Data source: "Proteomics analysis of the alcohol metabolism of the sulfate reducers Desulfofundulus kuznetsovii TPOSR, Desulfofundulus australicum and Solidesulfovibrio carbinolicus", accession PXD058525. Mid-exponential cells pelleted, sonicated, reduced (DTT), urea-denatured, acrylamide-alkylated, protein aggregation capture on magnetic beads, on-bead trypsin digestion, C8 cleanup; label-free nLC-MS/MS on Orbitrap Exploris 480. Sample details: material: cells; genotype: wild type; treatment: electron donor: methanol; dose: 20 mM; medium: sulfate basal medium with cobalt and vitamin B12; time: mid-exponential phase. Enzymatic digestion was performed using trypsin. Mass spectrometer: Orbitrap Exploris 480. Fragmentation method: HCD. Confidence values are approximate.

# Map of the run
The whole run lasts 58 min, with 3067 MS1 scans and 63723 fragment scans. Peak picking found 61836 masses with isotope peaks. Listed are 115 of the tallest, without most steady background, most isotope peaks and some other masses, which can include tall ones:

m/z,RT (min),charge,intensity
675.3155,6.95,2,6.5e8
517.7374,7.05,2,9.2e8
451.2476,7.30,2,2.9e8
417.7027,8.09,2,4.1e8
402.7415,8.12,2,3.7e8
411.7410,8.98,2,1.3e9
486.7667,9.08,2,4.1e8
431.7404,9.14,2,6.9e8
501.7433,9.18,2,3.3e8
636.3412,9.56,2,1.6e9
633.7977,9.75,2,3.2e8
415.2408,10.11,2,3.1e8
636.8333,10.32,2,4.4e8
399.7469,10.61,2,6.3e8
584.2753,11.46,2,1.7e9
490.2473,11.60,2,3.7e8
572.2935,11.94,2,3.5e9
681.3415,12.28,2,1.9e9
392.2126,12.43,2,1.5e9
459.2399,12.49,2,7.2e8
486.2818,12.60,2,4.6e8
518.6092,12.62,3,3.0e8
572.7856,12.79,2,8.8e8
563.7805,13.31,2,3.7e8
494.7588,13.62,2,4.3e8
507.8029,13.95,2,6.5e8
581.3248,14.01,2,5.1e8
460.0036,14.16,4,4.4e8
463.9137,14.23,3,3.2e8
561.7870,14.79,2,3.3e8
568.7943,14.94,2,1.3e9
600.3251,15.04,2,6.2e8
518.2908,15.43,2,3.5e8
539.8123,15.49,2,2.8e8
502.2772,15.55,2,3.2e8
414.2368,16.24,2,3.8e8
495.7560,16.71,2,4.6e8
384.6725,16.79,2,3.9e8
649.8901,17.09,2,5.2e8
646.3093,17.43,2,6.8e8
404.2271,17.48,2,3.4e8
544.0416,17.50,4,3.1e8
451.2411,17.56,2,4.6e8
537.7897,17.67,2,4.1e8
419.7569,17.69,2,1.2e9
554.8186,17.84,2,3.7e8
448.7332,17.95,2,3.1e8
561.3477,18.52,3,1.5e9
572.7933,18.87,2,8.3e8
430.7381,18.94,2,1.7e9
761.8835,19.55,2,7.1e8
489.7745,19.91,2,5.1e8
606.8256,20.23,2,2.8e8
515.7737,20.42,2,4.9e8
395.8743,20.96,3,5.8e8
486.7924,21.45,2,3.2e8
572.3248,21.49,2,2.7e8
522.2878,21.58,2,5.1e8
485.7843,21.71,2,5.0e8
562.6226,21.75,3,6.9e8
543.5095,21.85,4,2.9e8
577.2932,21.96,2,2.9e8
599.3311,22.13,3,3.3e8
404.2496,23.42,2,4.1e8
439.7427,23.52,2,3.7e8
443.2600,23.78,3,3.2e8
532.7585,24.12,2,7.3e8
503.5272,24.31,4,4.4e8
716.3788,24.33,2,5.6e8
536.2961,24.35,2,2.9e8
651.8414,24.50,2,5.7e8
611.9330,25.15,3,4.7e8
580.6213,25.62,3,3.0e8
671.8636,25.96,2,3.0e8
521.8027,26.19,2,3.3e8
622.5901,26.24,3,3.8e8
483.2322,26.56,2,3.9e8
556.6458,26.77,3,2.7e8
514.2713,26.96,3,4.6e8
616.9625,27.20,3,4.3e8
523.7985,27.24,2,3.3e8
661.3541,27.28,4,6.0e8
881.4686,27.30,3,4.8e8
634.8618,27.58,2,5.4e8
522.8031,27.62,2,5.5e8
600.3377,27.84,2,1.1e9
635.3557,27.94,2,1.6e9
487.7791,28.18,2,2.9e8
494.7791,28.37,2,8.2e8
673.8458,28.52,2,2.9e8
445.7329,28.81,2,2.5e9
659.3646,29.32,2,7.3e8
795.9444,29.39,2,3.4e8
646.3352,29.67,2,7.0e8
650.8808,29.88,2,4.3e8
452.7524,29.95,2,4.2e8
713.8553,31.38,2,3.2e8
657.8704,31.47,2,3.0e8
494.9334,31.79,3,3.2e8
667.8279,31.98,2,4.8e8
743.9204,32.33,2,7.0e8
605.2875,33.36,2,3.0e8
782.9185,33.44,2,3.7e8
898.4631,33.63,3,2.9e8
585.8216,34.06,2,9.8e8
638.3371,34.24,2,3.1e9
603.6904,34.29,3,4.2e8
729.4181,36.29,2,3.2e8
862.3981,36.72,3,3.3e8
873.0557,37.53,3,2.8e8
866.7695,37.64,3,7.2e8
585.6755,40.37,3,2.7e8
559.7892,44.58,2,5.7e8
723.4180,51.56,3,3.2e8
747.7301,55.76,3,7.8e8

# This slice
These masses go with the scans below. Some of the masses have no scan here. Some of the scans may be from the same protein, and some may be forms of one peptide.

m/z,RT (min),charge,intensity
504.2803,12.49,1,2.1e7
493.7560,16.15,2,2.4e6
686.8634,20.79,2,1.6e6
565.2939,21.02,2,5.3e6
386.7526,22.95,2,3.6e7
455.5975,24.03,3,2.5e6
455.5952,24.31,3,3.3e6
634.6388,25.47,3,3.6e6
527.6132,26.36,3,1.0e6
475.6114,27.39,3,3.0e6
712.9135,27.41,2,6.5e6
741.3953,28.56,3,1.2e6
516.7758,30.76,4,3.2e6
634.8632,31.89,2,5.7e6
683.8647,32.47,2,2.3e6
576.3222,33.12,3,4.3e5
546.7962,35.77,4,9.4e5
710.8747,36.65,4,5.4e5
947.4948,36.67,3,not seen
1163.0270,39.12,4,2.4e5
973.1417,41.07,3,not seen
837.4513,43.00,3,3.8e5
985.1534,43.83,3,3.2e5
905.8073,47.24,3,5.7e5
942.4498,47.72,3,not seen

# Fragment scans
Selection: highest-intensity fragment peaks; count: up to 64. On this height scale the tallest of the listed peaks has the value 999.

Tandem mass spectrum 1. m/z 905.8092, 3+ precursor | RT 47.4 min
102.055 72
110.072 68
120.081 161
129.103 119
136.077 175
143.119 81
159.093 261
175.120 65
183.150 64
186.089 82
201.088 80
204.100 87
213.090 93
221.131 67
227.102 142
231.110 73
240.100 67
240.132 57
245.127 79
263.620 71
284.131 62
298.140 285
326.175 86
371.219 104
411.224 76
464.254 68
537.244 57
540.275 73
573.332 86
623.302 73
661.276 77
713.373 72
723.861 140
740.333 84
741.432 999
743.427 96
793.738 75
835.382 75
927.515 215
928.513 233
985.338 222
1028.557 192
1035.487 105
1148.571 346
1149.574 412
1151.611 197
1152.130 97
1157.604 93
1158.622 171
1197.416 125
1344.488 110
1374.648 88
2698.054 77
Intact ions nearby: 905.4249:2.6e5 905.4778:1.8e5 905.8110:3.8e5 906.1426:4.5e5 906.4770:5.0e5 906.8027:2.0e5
Assigned peaks: {"y1": 175.120, "y5": 573.332, "y7": 741.432, "y7^2": 371.219, "y8": 927.515, "y8^2": 464.254, "y9": 1028.557, "y10": 1157.604, "b7": 835.382, "b9": 1035.487, "b10": 1148.571, "b12": 1374.648, "b2-18": 231.110, "a2": 221.131, "int. EA": 201.088, "int. PE": 227.102, "int. PEA": 298.140, "int. LPEA": 411.224, "imm. E": 102.055, "imm. H": 110.072, "imm. F": 120.081, "imm. Y": 136.077, "imm. W": 159.093, "y8+i": 928.513, "b10+i": 1149.574}
Hits:
- TFAYTNHTVLPEALETWPADLLGR: very likely
From: Alpha-1,4 glucan phosphorylase (C3Y92_00230, A0A4V0YQB8, Solidesulfovibrio carbinolicus)

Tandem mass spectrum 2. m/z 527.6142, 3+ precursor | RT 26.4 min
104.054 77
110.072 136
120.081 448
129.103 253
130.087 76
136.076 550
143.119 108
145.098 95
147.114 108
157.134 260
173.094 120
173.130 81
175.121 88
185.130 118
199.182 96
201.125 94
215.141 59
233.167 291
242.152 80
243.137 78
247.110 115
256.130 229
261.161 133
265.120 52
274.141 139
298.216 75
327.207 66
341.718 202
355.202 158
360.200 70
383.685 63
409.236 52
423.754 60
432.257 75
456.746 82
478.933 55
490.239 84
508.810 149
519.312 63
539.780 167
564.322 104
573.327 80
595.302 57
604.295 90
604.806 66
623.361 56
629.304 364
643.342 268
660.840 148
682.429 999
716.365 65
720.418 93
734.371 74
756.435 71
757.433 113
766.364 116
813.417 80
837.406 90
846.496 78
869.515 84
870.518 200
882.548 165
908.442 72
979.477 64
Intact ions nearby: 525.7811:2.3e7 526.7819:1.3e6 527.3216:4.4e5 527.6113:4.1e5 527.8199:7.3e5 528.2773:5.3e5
Assigned peaks: {"y1": 175.121, "y3": 360.200, "y6": 629.304, "y7": 766.364, "y7^2": 383.685, "y8": 837.406, "y9": 908.442, "y10": 979.477, "y10^2": 490.239, "y11^2": 539.780, "y12^2": 604.295, "y13^2": 660.840, "b2": 261.161, "y12-18^2": 595.302, "a2": 233.167, "int. VAA": 242.152, "imm. H": 110.072, "imm. F": 120.081}
Hits:
- FLLEVAAAHPGDQGR: near certain
From: Alpha-1,4 glucan phosphorylase (C3Y92_00230, A0A4V0YQB8, Solidesulfovibrio carbinolicus)

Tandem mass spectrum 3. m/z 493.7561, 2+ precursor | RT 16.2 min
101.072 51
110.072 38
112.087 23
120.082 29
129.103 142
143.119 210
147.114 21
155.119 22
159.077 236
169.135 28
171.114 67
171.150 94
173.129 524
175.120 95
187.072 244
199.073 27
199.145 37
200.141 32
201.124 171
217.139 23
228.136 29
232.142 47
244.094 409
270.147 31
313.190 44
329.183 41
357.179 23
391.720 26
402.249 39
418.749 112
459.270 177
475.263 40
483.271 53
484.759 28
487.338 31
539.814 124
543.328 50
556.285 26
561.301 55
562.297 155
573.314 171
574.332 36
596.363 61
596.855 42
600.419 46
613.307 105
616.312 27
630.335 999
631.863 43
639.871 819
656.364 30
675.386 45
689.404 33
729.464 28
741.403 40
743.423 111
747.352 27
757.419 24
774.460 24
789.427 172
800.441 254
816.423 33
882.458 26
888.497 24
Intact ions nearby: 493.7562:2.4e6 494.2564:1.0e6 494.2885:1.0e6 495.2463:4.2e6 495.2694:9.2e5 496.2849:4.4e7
Assigned peaks: {"y1": 175.120, "y2": 232.142, "y4": 402.249, "y5": 459.270, "y6": 573.314, "y7": 630.335, "y8": 743.423, "y9": 800.441, "b2": 187.072, "b3": 244.094, "b4": 357.179, "y6-17": 556.285, "y7-17": 613.307, "a2": 159.077, "a4": 329.183, "int. GL-28": 143.119, "int. GL": 171.114, "int. GLG": 228.136, "imm. R-17": 112.087}
Hits:
- DAGLGNGGLGR: near certain
From: Alpha-1,4 glucan phosphorylase (C3Y92_00230, A0A4V0YQB8, Solidesulfovibrio carbinolicus)
Apparently also in the isolation window: VVNISGGVSR [z=2] - b2 199.145, b3 313.190, y5 475.263, y6 562.297, y7 675.386, y8 789.427, y9 888.497

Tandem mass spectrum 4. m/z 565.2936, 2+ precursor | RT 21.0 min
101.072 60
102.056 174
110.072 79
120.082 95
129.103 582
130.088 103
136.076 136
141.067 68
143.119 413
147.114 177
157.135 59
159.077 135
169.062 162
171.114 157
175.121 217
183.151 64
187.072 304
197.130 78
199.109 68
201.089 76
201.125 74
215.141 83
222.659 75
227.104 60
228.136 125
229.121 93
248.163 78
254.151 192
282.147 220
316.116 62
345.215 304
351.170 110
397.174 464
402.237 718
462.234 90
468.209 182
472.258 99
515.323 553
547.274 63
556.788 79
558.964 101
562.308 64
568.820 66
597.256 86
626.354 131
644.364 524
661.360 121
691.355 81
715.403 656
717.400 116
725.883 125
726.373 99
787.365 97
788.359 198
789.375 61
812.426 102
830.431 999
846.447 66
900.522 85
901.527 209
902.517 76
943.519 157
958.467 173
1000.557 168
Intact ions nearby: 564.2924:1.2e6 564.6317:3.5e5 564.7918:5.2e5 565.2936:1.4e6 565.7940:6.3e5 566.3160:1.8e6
Assigned peaks: {"y1": 147.114, "y2": 248.163, "y3": 345.215, "y4": 402.237, "y5": 515.323, "y6": 644.364, "y7": 715.403, "y8": 830.431, "y9": 943.519, "y9^2": 472.258, "b2": 187.072, "y1-18": 129.103, "y1-17": 130.088, "y6-18": 626.354, "y8-18": 812.426, "b2-18": 169.062, "b3-18": 282.147, "b4-18": 397.174, "b5-18": 468.209, "b6-18": 597.256, "a1": 102.056, "a2": 159.077, "int. GL-28": 143.119, "int. GL": 171.114, "int. PT": 199.109, "int. AE": 201.089, "int. LD-28": 201.125, "int. LD": 229.121, "int. DAE": 316.116}
Hits:
- EGLDAELGPTK: near certain
From: Uncharacterized protein (C3Y92_02880, A0A4P6HY60, Solidesulfovibrio carbinolicus)

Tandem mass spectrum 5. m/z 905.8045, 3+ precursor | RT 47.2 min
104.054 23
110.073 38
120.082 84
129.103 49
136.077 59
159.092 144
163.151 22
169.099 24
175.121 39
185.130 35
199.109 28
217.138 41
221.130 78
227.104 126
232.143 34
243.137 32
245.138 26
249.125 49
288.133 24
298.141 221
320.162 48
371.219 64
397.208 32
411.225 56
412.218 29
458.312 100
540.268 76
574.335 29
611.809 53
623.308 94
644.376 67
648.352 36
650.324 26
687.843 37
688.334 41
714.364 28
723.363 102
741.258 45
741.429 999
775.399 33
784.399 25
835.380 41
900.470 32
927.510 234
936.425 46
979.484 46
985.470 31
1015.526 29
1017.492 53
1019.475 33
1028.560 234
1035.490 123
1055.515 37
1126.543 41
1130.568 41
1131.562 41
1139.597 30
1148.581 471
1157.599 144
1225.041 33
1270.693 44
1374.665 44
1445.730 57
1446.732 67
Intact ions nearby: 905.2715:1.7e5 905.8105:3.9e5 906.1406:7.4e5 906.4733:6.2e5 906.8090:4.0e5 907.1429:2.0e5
Same precursor as scan 1 and at about the same time. Recurring here: scan 1's b10, b12, y1, y7, y7^2, y8, y9 and y10.
Assigned peaks: {"y1": 175.121, "y2": 232.143, "y4": 458.312, "y6": 644.376, "y7": 741.429, "y7^2": 371.219, "y8": 927.510, "y9": 1028.560, "y10": 1157.599, "y11": 1270.693, "b2": 249.125, "b3": 320.162, "b7": 835.380, "b8": 936.425, "b9": 1035.490, "b10": 1148.581, "b12": 1374.665, "b12^2": 687.843, "b13": 1445.730, "b13^2": 723.363, "y10-18": 1139.597, "y14-18^2": 775.399, "b9-18": 1017.492, "b10-18": 1130.568, "b10-17": 1131.562, "b13-18^2": 714.364, "b17-17^2": 979.484, "a2": 221.130, "int. PA": 169.099, "int. AL": 185.130, "int. PE-28": 199.109, "int. PE": 227.104, "int. LE": 243.137, "int. PEA": 298.141, "int. PADL": 397.208, "int. LPEA": 411.225, "int. PEALE": 540.268, "imm. H": 110.073, "imm. F": 120.082, "imm. Y": 136.077, "imm. W": 159.092, "b13+i": 1446.732}
Hits:
- TFAYTNHTVLPEALETWPADLLGR: near certain
From: Alpha-1,4 glucan phosphorylase (C3Y92_00230, A0A4V0YQB8, Solidesulfovibrio carbinolicus)

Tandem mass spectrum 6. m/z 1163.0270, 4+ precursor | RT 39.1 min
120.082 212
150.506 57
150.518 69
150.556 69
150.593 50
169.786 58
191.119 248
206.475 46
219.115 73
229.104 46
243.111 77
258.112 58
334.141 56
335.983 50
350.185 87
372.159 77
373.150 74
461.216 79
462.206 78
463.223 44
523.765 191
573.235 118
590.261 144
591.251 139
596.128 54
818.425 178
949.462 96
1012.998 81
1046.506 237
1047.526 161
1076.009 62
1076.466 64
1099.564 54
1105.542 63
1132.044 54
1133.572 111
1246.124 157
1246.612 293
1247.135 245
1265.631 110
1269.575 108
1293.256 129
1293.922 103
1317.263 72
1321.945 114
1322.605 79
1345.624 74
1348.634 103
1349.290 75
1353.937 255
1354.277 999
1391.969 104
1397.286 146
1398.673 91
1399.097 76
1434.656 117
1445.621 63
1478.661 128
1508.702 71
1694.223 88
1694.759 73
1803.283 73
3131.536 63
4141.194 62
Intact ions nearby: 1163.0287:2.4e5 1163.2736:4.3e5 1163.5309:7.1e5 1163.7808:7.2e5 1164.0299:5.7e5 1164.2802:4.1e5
Assigned peaks: no ion series assigned
Hits: no reliable match

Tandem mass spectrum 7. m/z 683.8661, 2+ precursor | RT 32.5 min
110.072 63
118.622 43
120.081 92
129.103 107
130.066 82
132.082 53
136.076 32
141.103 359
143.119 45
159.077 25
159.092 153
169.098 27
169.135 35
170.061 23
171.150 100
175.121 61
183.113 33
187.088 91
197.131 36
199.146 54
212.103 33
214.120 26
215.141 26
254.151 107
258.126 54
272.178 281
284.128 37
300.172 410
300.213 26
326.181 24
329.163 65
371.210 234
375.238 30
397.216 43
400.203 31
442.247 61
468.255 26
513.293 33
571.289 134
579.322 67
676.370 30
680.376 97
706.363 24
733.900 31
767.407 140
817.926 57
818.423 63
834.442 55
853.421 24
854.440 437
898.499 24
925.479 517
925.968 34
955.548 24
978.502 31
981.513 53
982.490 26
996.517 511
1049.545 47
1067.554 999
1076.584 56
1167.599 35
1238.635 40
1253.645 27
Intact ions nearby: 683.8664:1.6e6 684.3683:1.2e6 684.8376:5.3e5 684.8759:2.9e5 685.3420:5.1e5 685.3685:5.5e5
Assigned peaks: {"y1": 175.121, "y3": 375.238, "y5": 579.322, "y6": 680.376, "y7": 767.407, "y8": 854.440, "y9": 925.479, "y10": 996.517, "y11": 1067.554, "y12": 1253.645, "b2": 300.172, "b3": 371.210, "b4": 442.247, "y10-18": 978.502, "y11-18": 1049.545, "a2": 272.178, "int. AS": 159.077, "int. AAA": 214.120, "int. WA": 258.126, "int. WAA": 329.163, "int. WAAA": 400.203, "imm. F": 120.081, "imm. W": 159.092}
Hits:
- LWAAASSTGFSLR: near certain
From: Alpha-1,4 glucan phosphorylase (C3Y92_00230, A0A4V0YQB8, Solidesulfovibrio carbinolicus)

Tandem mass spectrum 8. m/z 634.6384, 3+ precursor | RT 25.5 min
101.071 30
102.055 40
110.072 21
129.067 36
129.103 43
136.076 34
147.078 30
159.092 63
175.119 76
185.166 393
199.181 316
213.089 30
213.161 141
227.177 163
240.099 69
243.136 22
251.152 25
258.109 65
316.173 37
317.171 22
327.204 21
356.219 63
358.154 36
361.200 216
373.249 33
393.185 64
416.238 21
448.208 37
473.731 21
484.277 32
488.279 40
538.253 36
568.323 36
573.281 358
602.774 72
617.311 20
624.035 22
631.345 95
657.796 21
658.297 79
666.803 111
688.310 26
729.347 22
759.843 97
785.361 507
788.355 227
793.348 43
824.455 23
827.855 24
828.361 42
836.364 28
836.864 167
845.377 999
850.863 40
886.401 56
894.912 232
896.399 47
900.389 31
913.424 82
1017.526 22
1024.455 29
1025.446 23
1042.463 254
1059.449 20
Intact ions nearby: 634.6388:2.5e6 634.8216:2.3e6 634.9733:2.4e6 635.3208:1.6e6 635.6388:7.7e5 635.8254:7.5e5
Assigned peaks: {"y1": 175.119, "y4": 631.345, "y4^2": 316.173, "y7^2": 473.731, "y8^2": 538.253, "y9^2": 602.774, "y10^2": 666.803, "y11^2": 759.843, "y12^2": 788.355, "y13^2": 845.377, "y14^2": 894.912, "b2": 213.161, "b3": 327.204, "y5-17": 729.347, "y10-18^2": 657.796, "y13-18^2": 836.364, "y13-17^2": 836.864, "y14-17^2": 886.401, "a2": 185.166, "int. QE-18": 240.099, "int. QE": 258.109, "int. NGW": 358.154, "imm. Q": 101.071, "imm. E": 102.055, "imm. W": 159.092}
Hits:
- IVNGWQEEEADNWRR: near certain
From: Alpha-1,4 glucan phosphorylase (C3Y92_00230, A0A4V0YQB8, Solidesulfovibrio carbinolicus)
Apparently also in the isolation window: LIEQPDPDWR [z=2] - b2 227.177, b3 356.219, y2 361.200, b4 484.277, y4 573.281, y5 688.310, y6 785.361, y7 913.424, y8 1042.463

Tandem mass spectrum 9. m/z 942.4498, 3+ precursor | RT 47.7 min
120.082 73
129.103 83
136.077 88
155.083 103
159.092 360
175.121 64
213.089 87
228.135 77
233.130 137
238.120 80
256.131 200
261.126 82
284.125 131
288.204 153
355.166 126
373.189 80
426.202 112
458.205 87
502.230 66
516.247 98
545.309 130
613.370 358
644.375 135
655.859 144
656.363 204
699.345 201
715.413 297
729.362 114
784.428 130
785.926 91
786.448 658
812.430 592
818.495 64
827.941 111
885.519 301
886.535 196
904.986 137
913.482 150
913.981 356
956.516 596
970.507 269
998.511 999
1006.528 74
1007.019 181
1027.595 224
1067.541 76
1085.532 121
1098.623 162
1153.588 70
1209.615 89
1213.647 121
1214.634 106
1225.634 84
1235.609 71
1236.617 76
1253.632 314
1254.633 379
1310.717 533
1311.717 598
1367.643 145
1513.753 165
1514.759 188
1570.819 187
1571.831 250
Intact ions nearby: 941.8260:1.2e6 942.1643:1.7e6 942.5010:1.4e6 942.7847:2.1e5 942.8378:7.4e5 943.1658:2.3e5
Assigned peaks: {"y1": 175.121, "y2": 288.204, "y5": 613.370, "y9": 1085.532, "y12^2": 729.362, "b11": 1367.643, "y9-18": 1067.541, "imm. F": 120.082, "imm. Y": 136.077, "imm. W": 159.092}
Hits:
- FIDKIGYDNWDPFQEPMDPLDLR with an M+1 precursor: toss-up
- FIDKIGYDN(deam)WDPFQEPMDPLDLR: long shot
The 1 Da shift has two readings: isotope or deamidation.
From: Uncharacterized protein (C3Y92_02880, A0A4P6HY60, Solidesulfovibrio carbinolicus), if the peptide is right

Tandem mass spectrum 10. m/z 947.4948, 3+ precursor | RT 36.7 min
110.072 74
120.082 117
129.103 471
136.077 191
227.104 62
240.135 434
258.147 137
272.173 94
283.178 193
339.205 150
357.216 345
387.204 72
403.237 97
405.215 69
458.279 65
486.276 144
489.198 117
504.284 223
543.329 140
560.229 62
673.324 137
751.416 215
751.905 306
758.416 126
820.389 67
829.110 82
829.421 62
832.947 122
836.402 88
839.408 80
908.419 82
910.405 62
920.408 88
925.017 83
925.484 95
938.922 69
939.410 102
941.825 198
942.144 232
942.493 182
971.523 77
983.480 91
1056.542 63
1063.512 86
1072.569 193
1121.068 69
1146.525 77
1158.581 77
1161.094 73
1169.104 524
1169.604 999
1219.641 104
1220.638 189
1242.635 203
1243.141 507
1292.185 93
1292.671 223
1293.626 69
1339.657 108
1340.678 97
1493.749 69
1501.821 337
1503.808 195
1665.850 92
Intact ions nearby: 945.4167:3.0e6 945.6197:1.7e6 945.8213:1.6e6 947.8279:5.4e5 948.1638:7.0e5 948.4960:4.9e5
Assigned peaks: {"y2": 272.173, "y5": 543.329, "y7": 758.416, "y9": 971.523, "y9^2": 486.276, "y10": 1072.569, "y11": 1219.641, "y14": 1501.821, "y14^2": 751.416, "y15^2": 832.947, "y17^2": 925.017, "y21^2": 1169.104, "y22^2": 1242.635, "y23^2": 1292.185, "b2": 258.147, "b3": 357.216, "b4": 504.284, "b9": 1063.512, "b11": 1339.657, "b13": 1493.749, "b2-18": 240.135, "b3-18": 339.205, "b10-18": 1158.581, "b17-18^2": 983.480, "precursor-17^3": 941.825, "int. PE": 227.104, "int. PGK": 283.178, "int. PEFD": 489.198, "int. PEFDAL": 673.324, "imm. F": 120.082, "imm. Y": 136.077, "y21^2+i": 1169.604, "y22^2+i": 1243.141}
Hits:
- EKVFPEFDALYPGKFTNVTNGITPR: near certain
From: Alpha-1,4 glucan phosphorylase (C3Y92_00230, A0A4V0YQB8, Solidesulfovibrio carbinolicus)

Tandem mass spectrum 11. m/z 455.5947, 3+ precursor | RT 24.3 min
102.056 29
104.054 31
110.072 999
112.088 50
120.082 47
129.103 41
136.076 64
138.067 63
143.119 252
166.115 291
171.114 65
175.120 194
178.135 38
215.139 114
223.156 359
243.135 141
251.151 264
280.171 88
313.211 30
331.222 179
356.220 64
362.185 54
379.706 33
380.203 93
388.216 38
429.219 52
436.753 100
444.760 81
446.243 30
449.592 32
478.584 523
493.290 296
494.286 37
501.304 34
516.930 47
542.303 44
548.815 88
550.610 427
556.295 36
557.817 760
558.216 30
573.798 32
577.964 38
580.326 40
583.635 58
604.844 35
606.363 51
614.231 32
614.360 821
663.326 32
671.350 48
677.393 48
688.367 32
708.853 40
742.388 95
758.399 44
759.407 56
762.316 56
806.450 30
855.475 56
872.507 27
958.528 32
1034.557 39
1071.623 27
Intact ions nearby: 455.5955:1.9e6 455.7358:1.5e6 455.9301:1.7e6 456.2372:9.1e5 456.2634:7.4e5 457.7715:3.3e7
Assigned peaks: {"y1": 175.120, "y2": 331.222, "y2^2": 166.115, "y4^2": 280.171, "y6": 759.407, "y7": 872.507, "y7^2": 436.753, "y8^2": 493.290, "y9^2": 557.817, "y10^2": 614.360, "b2": 251.151, "b5": 606.363, "b7": 806.450, "b9": 1034.557, "y2-18": 313.211, "y3-17": 429.219, "y4-17": 542.303, "y5-17": 671.350, "y6-17": 742.388, "y7-17": 855.475, "y9-18^2": 548.815, "b3-18": 362.185, "a2": 223.156, "precursor-18^3": 449.592, "int. LE-28": 215.139, "int. LE": 243.135, "int. LEI": 356.220, "imm. E": 102.056, "imm. H": 110.072, "imm. R-17": 112.088}
Hits:
- HLEIIAEIDRR: near certain
From: Alpha-1,4 glucan phosphorylase (C3Y92_00230, A0A4V0YQB8, Solidesulfovibrio carbinolicus)

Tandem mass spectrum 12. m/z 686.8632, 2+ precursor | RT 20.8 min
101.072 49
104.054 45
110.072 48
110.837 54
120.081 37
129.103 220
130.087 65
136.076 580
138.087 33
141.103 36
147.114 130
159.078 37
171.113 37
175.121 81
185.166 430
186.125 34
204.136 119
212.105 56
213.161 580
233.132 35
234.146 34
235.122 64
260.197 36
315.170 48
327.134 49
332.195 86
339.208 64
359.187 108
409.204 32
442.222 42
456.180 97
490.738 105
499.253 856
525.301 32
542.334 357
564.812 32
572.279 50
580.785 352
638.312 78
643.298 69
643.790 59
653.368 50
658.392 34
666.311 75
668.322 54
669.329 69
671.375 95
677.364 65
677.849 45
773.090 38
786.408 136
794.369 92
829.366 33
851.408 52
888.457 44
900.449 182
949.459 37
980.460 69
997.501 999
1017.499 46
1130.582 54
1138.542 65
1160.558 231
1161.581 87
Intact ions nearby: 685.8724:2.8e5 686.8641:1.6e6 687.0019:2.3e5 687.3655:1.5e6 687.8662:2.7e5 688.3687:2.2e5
Assigned peaks: {"y1": 147.114, "y2": 204.136, "y3": 332.195, "y5": 542.334, "y6": 671.375, "y7": 786.408, "y8": 900.449, "y9": 997.501, "y9^2": 499.253, "y10": 1160.558, "y10^2": 580.785, "b2": 213.161, "y1-18": 129.103, "y1-17": 130.087, "y2-18": 186.125, "y3-17": 315.170, "y5-17": 525.301, "y6-18": 653.368, "y9-17^2": 490.738, "y10-17^2": 572.279, "a2": 185.166, "int. PN": 212.105, "int. PND": 327.134, "int. PNDEPI": 666.311, "imm. Q": 101.072, "imm. Y": 136.076}
Hits:
- VLYPNDEPIQGK: near certain
From: Alpha-1,4 glucan phosphorylase (C3Y92_00230, A0A4V0YQB8, Solidesulfovibrio carbinolicus)

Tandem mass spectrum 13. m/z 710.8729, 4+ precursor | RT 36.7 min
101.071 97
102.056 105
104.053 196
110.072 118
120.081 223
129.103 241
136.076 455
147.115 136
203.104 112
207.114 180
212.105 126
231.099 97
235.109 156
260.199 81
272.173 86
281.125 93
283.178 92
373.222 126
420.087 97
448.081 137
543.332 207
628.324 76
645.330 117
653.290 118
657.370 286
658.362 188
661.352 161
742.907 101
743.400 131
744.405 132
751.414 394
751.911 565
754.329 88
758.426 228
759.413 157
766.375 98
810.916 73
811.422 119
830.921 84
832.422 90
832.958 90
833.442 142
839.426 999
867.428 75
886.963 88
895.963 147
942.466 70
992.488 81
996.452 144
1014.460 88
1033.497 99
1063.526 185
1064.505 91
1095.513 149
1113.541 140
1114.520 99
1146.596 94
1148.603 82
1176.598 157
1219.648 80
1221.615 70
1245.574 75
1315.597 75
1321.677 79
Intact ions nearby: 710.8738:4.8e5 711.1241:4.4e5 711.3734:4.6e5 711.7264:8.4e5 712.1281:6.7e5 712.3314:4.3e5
The same neutral mass as scan 10, at another charge and at about the same time. The peaks in common include scan 10's b9, y2, y5, y7, y11, y14^2 and y15^2.
Assigned peaks: {"y2": 272.173, "y3": 373.222, "y5": 543.332, "y6": 657.370, "y7": 758.426, "y11": 1219.648, "y14^2": 751.414, "y15^2": 832.958, "b8": 992.488, "b9": 1063.526, "b10": 1176.598, "b14^2": 811.422, "y14-17^2": 742.907, "b11-18": 1321.677, "a1": 102.056, "a10": 1148.603, "int. PGK": 283.178, "imm. F": 120.081, "imm. Y": 136.076, "y14^2+i": 751.911}
Hits:
- EKVFPEFDALYPGKFTNVTNGITPR: very likely
From: Alpha-1,4 glucan phosphorylase (C3Y92_00230, A0A4V0YQB8, Solidesulfovibrio carbinolicus)

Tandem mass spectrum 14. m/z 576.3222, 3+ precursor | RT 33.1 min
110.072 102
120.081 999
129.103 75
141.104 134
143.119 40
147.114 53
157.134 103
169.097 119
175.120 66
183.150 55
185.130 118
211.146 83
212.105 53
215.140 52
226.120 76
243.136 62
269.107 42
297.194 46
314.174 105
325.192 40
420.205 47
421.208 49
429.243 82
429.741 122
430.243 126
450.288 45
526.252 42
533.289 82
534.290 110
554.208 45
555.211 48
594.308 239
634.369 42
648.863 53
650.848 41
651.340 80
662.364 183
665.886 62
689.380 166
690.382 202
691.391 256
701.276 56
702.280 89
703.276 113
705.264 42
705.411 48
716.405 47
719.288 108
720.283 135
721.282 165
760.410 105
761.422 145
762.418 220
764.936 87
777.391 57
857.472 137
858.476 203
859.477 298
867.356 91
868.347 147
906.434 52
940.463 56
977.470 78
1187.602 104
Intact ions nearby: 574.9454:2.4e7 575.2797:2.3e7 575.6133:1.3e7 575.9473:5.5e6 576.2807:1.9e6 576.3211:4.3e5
Assigned peaks: {"y1": 147.114, "y3": 450.288, "y5": 662.364, "y6": 777.391, "y7": 906.434, "y8": 977.470, "y10": 1187.602, "y10^2": 594.308, "y11^2": 650.848, "b2": 185.130, "b3": 314.174, "y1-18": 129.103, "a2": 157.134, "int. PLAED": 526.252, "imm. F": 120.081}
Hits:
- LAELLPLAEDPDFRK: near certain
From: Alpha-1,4 glucan phosphorylase (C3Y92_00230, A0A4V0YQB8, Solidesulfovibrio carbinolicus)
Apparently also in the isolation window: HMESSFFPAGVIMNR [z=3] - y1 175.120, b2 269.107, y3 420.205, y4 533.289, y6 689.380, b6 719.288, y7 760.410, y8 857.472

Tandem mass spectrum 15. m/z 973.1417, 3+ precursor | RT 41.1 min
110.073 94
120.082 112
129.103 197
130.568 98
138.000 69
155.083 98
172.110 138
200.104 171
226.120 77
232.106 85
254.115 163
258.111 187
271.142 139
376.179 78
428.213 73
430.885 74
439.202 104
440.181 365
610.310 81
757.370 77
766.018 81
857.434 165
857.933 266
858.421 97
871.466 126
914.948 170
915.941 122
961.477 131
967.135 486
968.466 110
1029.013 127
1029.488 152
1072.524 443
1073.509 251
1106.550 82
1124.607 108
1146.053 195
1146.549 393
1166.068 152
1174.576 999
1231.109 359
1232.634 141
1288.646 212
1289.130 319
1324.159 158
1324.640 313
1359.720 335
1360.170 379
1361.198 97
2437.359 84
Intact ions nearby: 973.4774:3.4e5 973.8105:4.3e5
Assigned peaks: {"y10": 871.466, "y17^2": 857.434, "y18^2": 914.948, "y20^2": 1029.013, "y21^2": 1072.524, "y22^2": 1146.053, "y23^2": 1174.576, "y24^2": 1231.109, "y26^2": 1324.159, "b2": 200.104, "b3": 271.142, "y12-18": 1124.607, "y23-17^2": 1166.068, "b3-17": 254.115, "b5-18": 439.202, "b5-17": 440.181, "a2": 172.110, "precursor-18^3": 967.135, "int. AAD": 258.111, "imm. F": 120.082, "y17^2+i": 857.933, "y22^2+i": 1146.549}
Hits:
- QAAADLGFSLDDLAEEERDAGLGNGGLGR: very likely
From: Alpha-1,4 glucan phosphorylase (C3Y92_00230, A0A4V0YQB8, Solidesulfovibrio carbinolicus)

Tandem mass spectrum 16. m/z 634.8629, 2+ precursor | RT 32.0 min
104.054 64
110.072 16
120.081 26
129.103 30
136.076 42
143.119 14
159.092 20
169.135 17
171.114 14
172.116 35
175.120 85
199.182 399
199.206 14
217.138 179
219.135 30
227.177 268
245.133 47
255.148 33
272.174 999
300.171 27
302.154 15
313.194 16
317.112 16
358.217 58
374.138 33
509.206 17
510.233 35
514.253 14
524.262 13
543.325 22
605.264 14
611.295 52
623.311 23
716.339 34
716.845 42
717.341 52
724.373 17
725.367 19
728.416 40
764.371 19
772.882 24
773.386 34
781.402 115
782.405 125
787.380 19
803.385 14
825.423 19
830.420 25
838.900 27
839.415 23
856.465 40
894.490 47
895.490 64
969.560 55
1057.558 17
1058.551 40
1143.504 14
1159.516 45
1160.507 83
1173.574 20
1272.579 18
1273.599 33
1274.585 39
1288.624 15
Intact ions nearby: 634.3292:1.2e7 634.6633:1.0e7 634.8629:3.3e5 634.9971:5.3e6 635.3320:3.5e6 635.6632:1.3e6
Assigned peaks: {"y1": 175.120, "y5": 543.325, "y7": 728.416, "y8": 856.465, "y9": 969.560, "b2": 300.171, "b8": 894.490, "y3-17": 358.217, "a2": 272.174, "imm. W": 159.092}
Hits:
- WLLQANPALSR: near certain
From: Alpha-1,4 glucan phosphorylase (C3Y92_00230, A0A4V0YQB8, Solidesulfovibrio carbinolicus)
Apparently also in the isolation window: LIMIGSNDYLGLSHDPR [z=3] - b2 227.177, y4 524.262, y5 611.295, y6 724.373, y7 781.402

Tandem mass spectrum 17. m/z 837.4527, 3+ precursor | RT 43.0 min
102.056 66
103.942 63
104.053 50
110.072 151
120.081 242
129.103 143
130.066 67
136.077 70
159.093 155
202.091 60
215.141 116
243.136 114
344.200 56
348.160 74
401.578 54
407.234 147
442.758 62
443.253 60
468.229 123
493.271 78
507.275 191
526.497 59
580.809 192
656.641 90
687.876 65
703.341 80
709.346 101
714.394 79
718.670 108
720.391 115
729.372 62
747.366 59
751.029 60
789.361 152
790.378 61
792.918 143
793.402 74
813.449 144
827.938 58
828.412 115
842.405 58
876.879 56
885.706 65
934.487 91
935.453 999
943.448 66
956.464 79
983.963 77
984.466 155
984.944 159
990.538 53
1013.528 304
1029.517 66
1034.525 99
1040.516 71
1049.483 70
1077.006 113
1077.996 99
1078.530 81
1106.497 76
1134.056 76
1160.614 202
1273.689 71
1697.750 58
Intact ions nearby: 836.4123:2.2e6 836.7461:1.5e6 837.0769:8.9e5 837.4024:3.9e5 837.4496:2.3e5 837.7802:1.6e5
Assigned peaks: {"y9": 935.453, "y9^2": 468.229, "y10": 1034.525, "b6": 714.394, "b7^2": 407.234, "b8^2": 442.758, "b9^2": 507.275, "b10": 1160.614, "b10^2": 580.809, "b11": 1273.689, "b12^2": 687.876, "y1-18": 129.103, "b15-17^2": 827.938, "int. LT": 215.141, "imm. E": 102.056, "imm. F": 120.081}
Hits:
- RTSQQLVAEFLTTVPGASEEFAK with an M+1 precursor: very likely
From: Uncharacterized protein (C3Y92_02880, A0A4P6HY60, Solidesulfovibrio carbinolicus)

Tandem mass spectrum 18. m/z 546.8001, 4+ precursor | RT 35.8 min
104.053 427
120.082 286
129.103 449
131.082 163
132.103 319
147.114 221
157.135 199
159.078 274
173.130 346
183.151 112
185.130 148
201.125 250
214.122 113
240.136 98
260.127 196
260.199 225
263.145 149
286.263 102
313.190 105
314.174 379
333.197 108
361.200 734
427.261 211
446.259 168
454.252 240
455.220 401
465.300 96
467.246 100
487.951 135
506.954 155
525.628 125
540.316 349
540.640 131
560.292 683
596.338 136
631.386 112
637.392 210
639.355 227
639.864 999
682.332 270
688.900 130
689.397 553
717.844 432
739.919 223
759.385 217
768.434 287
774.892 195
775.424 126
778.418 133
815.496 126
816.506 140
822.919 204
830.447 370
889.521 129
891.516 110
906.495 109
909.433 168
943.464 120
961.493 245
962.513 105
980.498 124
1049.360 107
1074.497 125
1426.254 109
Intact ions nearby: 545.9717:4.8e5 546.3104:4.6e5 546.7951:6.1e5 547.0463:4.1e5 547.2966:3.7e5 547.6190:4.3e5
Against scan 14, this peptide measures about 457.23 Da heavier. Recurring here: scan 14's b2 and b3. Moved by the same mass, divided by the ion's charge: that scan's y10^2 to 822.919 (y13^2 here).
Assigned peaks: {"y2": 361.200, "y6^2": 454.252, "y8^2": 560.292, "y10^2": 682.332, "y10^3": 455.220, "y11^2": 717.844, "y13^2": 822.919, "b2": 185.130, "b3": 314.174, "b4": 427.261, "b6": 637.392, "a2": 157.135, "int. PDFRKD": 759.385, "imm. F": 120.082}
Hits:
- LAELLPLAEDPDFRKDWR: very likely
From: Alpha-1,4 glucan phosphorylase (C3Y92_00230, A0A4V0YQB8, Solidesulfovibrio carbinolicus)

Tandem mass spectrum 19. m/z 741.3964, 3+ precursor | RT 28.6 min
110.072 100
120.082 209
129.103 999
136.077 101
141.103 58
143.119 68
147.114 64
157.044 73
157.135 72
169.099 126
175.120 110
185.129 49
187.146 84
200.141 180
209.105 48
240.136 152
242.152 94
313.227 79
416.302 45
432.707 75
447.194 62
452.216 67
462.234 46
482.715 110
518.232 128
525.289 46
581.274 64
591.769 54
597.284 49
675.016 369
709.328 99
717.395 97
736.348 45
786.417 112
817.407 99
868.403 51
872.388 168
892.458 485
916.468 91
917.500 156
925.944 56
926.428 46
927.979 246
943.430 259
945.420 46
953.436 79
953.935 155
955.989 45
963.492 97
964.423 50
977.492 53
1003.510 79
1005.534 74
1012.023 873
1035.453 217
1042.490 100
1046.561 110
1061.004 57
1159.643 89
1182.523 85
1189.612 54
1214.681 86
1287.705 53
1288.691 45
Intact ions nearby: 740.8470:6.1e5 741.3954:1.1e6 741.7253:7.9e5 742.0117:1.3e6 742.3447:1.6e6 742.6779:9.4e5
Assigned peaks: {"y1": 175.120, "y3": 416.302, "y6": 717.395, "y8": 917.500, "y9": 1046.561, "y10": 1159.643, "y11": 1287.705, "y13^2": 786.417, "y15^2": 892.458, "y16^2": 927.979, "y17^2": 963.492, "y18^2": 1012.023, "y18^3": 675.016, "b2": 200.141, "y18-17^2": 1003.510, "int. PAA": 240.136, "int. PAAPD": 452.216, "imm. H": 110.072, "imm. F": 120.082}
Hits:
- AKPAAPDFHQLESLGEDIKR: near certain
From: Alpha-1,4 glucan phosphorylase (C3Y92_00230, A0A4V0YQB8, Solidesulfovibrio carbinolicus)
Apparently also in the isolation window: AGQSHEPADAAFVAYQDAYGR [z=3] - y5 581.274, y6 709.328, y8 943.430, b10 964.423, b11 1035.453, b12 1182.523

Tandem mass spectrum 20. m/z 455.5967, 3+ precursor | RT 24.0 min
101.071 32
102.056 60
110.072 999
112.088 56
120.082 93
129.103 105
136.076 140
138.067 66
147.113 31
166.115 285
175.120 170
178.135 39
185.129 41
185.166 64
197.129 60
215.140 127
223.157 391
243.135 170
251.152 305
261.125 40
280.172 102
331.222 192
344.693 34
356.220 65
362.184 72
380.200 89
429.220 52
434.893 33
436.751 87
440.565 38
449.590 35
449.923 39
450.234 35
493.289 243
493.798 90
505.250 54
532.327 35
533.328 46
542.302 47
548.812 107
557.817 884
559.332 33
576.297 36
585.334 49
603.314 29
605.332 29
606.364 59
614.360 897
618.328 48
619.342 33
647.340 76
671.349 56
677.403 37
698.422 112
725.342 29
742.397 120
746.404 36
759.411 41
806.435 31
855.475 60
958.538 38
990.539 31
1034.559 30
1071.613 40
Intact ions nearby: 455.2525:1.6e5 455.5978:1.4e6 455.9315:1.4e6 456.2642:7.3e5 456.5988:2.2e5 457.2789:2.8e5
The same precursor as scan 11 and at about the same time. The peaks in common include scan 11's y2, y2^2, y4^2, y6, y7^2, y8^2, y9^2 and y10^2.
Assigned peaks: {"y1": 175.120, "y2": 331.222, "y2^2": 166.115, "y4": 559.332, "y4^2": 280.172, "y5^2": 344.693, "y6": 759.411, "y7^2": 436.751, "y8^2": 493.289, "y9^2": 557.817, "y10^2": 614.360, "b2": 251.152, "b3": 380.200, "b5": 606.364, "b6": 677.403, "b7": 806.435, "b9": 1034.559, "y3-17": 429.220, "y4-17": 542.302, "y5-17": 671.349, "y6-17": 742.397, "y7-17": 855.475, "y9-18^2": 548.812, "b3-18": 362.184, "a2": 223.157, "precursor-18^3": 449.590, "precursor-17^3": 449.923, "int. IA": 185.129, "int. LE-28": 215.140, "int. LE": 243.135, "int. LEI": 356.220, "imm. E": 102.056, "imm. H": 110.072, "imm. R-17": 112.088}
Hits:
- HLEIIAEIDRR: near certain
From: Alpha-1,4 glucan phosphorylase (C3Y92_00230, A0A4V0YQB8, Solidesulfovibrio carbinolicus)

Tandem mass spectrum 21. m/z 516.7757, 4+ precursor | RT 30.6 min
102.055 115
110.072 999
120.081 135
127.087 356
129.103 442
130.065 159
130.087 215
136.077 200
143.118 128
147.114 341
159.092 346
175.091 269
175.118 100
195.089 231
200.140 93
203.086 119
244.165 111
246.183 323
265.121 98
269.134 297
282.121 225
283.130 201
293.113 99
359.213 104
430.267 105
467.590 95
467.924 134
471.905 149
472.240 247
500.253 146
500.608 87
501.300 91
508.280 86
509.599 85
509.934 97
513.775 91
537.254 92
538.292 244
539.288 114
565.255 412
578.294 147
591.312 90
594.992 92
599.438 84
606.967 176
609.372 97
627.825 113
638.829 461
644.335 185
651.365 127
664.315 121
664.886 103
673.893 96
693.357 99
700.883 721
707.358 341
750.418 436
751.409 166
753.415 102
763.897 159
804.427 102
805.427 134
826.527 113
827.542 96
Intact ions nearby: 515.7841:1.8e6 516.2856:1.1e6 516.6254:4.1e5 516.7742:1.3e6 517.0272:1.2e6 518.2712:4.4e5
Assigned peaks: {"y1": 147.114, "y2": 246.183, "y4": 538.292, "y5": 651.365, "y10^2": 644.335, "y11^2": 700.883, "y11^3": 467.590, "y12^2": 750.418, "y12^3": 500.608, "y14^3": 594.992, "b2": 195.089, "b3": 282.121, "b5": 565.255, "b5^2": 283.130, "b6": 664.315, "b11^2": 638.829, "b12^2": 707.358, "b12^3": 471.905, "b13^2": 763.897, "b13^3": 509.599, "b15^3": 606.967, "y1-18": 129.103, "y1-17": 130.087, "y8-17^2": 500.253, "int. YE-28": 265.121, "int. YE": 293.113, "imm. E": 102.055, "imm. H": 110.072, "imm. Y": 136.077, "imm. W": 159.092, "y11^3+i": 467.924, "b12^3+i": 472.240, "b13^3+i": 509.934}
Hits:
- HGSPWVIDRVEHLYEVK: near certain
From: Alpha-1,4 glucan phosphorylase (C3Y92_00230, A0A4V0YQB8, Solidesulfovibrio carbinolicus)

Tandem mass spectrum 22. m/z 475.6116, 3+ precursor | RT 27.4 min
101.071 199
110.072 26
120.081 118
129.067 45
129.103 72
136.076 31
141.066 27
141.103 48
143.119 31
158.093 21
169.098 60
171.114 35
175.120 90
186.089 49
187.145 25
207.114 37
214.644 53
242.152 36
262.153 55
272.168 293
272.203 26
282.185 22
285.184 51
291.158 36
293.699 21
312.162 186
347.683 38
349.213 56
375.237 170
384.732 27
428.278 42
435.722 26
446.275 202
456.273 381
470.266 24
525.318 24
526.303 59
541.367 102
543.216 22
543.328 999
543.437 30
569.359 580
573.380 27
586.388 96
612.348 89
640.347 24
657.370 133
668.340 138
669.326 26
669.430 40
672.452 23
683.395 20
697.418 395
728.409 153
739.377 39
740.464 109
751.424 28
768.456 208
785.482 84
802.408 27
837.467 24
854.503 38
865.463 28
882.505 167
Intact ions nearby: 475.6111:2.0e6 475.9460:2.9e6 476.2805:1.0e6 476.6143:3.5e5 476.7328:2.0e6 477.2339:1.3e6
Compared with scan 16, this peptide measures about 156.10 Da heavier. The peaks in common include that scan's y1, y5 and y7. Shifted by that mass: that scan's b2 to 456.273 (b3 here).
Assigned peaks: {"y1": 175.120, "y2": 262.153, "y3": 375.237, "y4": 446.275, "y5": 543.328, "y5^2": 272.168, "y6": 657.370, "y7": 728.409, "b3": 456.273, "b4": 569.359, "b4^2": 285.184, "b5": 697.418, "b5^2": 349.213, "b6": 768.456, "b6^2": 384.732, "b7": 882.505, "y1-17": 158.093, "y5-18": 525.318, "y5-17": 526.303, "y6-17": 640.347, "b6-17": 751.424, "a3": 428.278, "a4": 541.367, "a6": 740.464, "a7": 854.503, "int. PA-28": 141.103, "int. PA": 169.098, "int. AN": 186.089, "int. LQ": 242.152, "int. PAL": 282.185, "imm. Q": 101.071}
Hits:
- RWLLQANPALSR: near certain
From: Alpha-1,4 glucan phosphorylase (C3Y92_00230, A0A4V0YQB8, Solidesulfovibrio carbinolicus)

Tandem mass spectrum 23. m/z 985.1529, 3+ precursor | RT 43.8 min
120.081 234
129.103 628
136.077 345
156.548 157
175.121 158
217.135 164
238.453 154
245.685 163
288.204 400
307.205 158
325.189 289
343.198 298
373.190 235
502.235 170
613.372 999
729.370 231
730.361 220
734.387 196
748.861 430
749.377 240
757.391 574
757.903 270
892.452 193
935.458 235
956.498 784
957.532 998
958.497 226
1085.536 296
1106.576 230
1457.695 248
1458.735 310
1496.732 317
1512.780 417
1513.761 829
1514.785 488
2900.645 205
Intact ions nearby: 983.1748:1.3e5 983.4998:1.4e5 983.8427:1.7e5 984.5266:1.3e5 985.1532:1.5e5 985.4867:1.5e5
Assigned peaks: {"y1": 175.121, "y2": 288.204, "y5": 613.372, "y8": 956.498, "y9": 1085.536, "y12": 1457.695, "y12^2": 729.370, "b12": 1496.732, "b12^2": 748.861, "int. PFQ": 373.190, "int. PFQE": 502.235, "imm. F": 120.081, "imm. Y": 136.077}
Hits:
- KFIDKIGYDN(deam)WDPFQEPMDPLDLR: very likely
- KFIDKIGYDNWDPFQEPMDPLDLR with an M+1 precursor: long shot
The 1 Da shift has two readings: isotope or deamidation.
From: Uncharacterized protein (C3Y92_02880, A0A4P6HY60, Solidesulfovibrio carbinolicus)

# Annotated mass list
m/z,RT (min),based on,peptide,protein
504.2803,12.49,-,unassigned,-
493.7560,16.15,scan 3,DAGLGNGGLGR,"Alpha-1,4 glucan phosphorylase (A0A4V0YQB8)"
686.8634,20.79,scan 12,VLYPNDEPIQGK,"Alpha-1,4 glucan phosphorylase (A0A4V0YQB8)"
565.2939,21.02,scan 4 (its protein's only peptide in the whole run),EGLDAELGPTK,Uncharacterized protein (A0A4P6HY60) (rests on one peptide)
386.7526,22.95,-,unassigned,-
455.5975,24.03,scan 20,HLEIIAEIDRR,"Alpha-1,4 glucan phosphorylase (A0A4V0YQB8)"
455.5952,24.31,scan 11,HLEIIAEIDRR,"Alpha-1,4 glucan phosphorylase (A0A4V0YQB8)"
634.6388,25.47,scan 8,IVNGWQEEEADNWRR,"Alpha-1,4 glucan phosphorylase (A0A4V0YQB8)"
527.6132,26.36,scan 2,FLLEVAAAHPGDQGR,"Alpha-1,4 glucan phosphorylase (A0A4V0YQB8)"
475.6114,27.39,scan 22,RWLLQANPALSR,"Alpha-1,4 glucan phosphorylase (A0A4V0YQB8)"
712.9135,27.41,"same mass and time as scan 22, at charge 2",RWLLQANPALSR,"Alpha-1,4 glucan phosphorylase (A0A4V0YQB8)"
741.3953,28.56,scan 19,AKPAAPDFHQLESLGEDIKR,"Alpha-1,4 glucan phosphorylase (A0A4V0YQB8)"
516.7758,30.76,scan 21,HGSPWVIDRVEHLYEVK,"Alpha-1,4 glucan phosphorylase (A0A4V0YQB8)"
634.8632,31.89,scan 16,WLLQANPALSR,"Alpha-1,4 glucan phosphorylase (A0A4V0YQB8)"
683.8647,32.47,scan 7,LWAAASSTGFSLR,"Alpha-1,4 glucan phosphorylase (A0A4V0YQB8)"
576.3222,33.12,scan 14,LAELLPLAEDPDFRK,"Alpha-1,4 glucan phosphorylase (A0A4V0YQB8)"
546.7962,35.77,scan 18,LAELLPLAEDPDFRKDWR,"Alpha-1,4 glucan phosphorylase (A0A4V0YQB8)"
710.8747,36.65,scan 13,EKVFPEFDALYPGKFTNVTNGITPR,"Alpha-1,4 glucan phosphorylase (A0A4V0YQB8)"
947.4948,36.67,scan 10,EKVFPEFDALYPGKFTNVTNGITPR,"Alpha-1,4 glucan phosphorylase (A0A4V0YQB8)"
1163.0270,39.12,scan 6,unassigned,-
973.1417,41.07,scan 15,QAAADLGFSLDDLAEEERDAGLGNGGLGR,"Alpha-1,4 glucan phosphorylase (A0A4V0YQB8)"
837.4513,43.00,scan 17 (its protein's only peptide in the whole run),RTSQQLVAEFLTTVPGASEEFAK with an M+1 precursor,Uncharacterized protein (A0A4P6HY60) (rests on one peptide)
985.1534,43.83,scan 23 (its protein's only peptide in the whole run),KFIDKIGYDN(deam)WDPFQEPMDPLDLR,Uncharacterized protein (A0A4P6HY60) (rests on one peptide)
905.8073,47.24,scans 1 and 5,TFAYTNHTVLPEALETWPADLLGR,"Alpha-1,4 glucan phosphorylase (A0A4V0YQB8)"
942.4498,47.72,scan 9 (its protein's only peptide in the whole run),FIDKIGYDNWDPFQEPMDPLDLR with an M+1 precursor (only a guess),"Uncharacterized protein (A0A4P6HY60), if the peptide is right (rests on one peptide)"

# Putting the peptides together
- Scans 1, 2, 3, 5, 7, 8, 10, 11, 12, 13, 14, 15, 16, 18, 19, 20, 21 and 22: 15 peptides of Alpha-1,4 glucan phosphorylase (C3Y92_00230, A0A4V0YQB8, Solidesulfovibrio carbinolicus). These scans cover residues 2-21, 98-126, 158-189, 236-248, 271-282, 356-379, 384-409, 449-485 and 502-519 of its 817 residues.
- Scans 4, 17 and 23: 3 peptides of Uncharacterized protein (C3Y92_02880, A0A4P6HY60, Solidesulfovibrio carbinolicus). These scans cover residues 25-48, 54-76 and 109-119 of its 119 residues. Scan 9 may belong here too.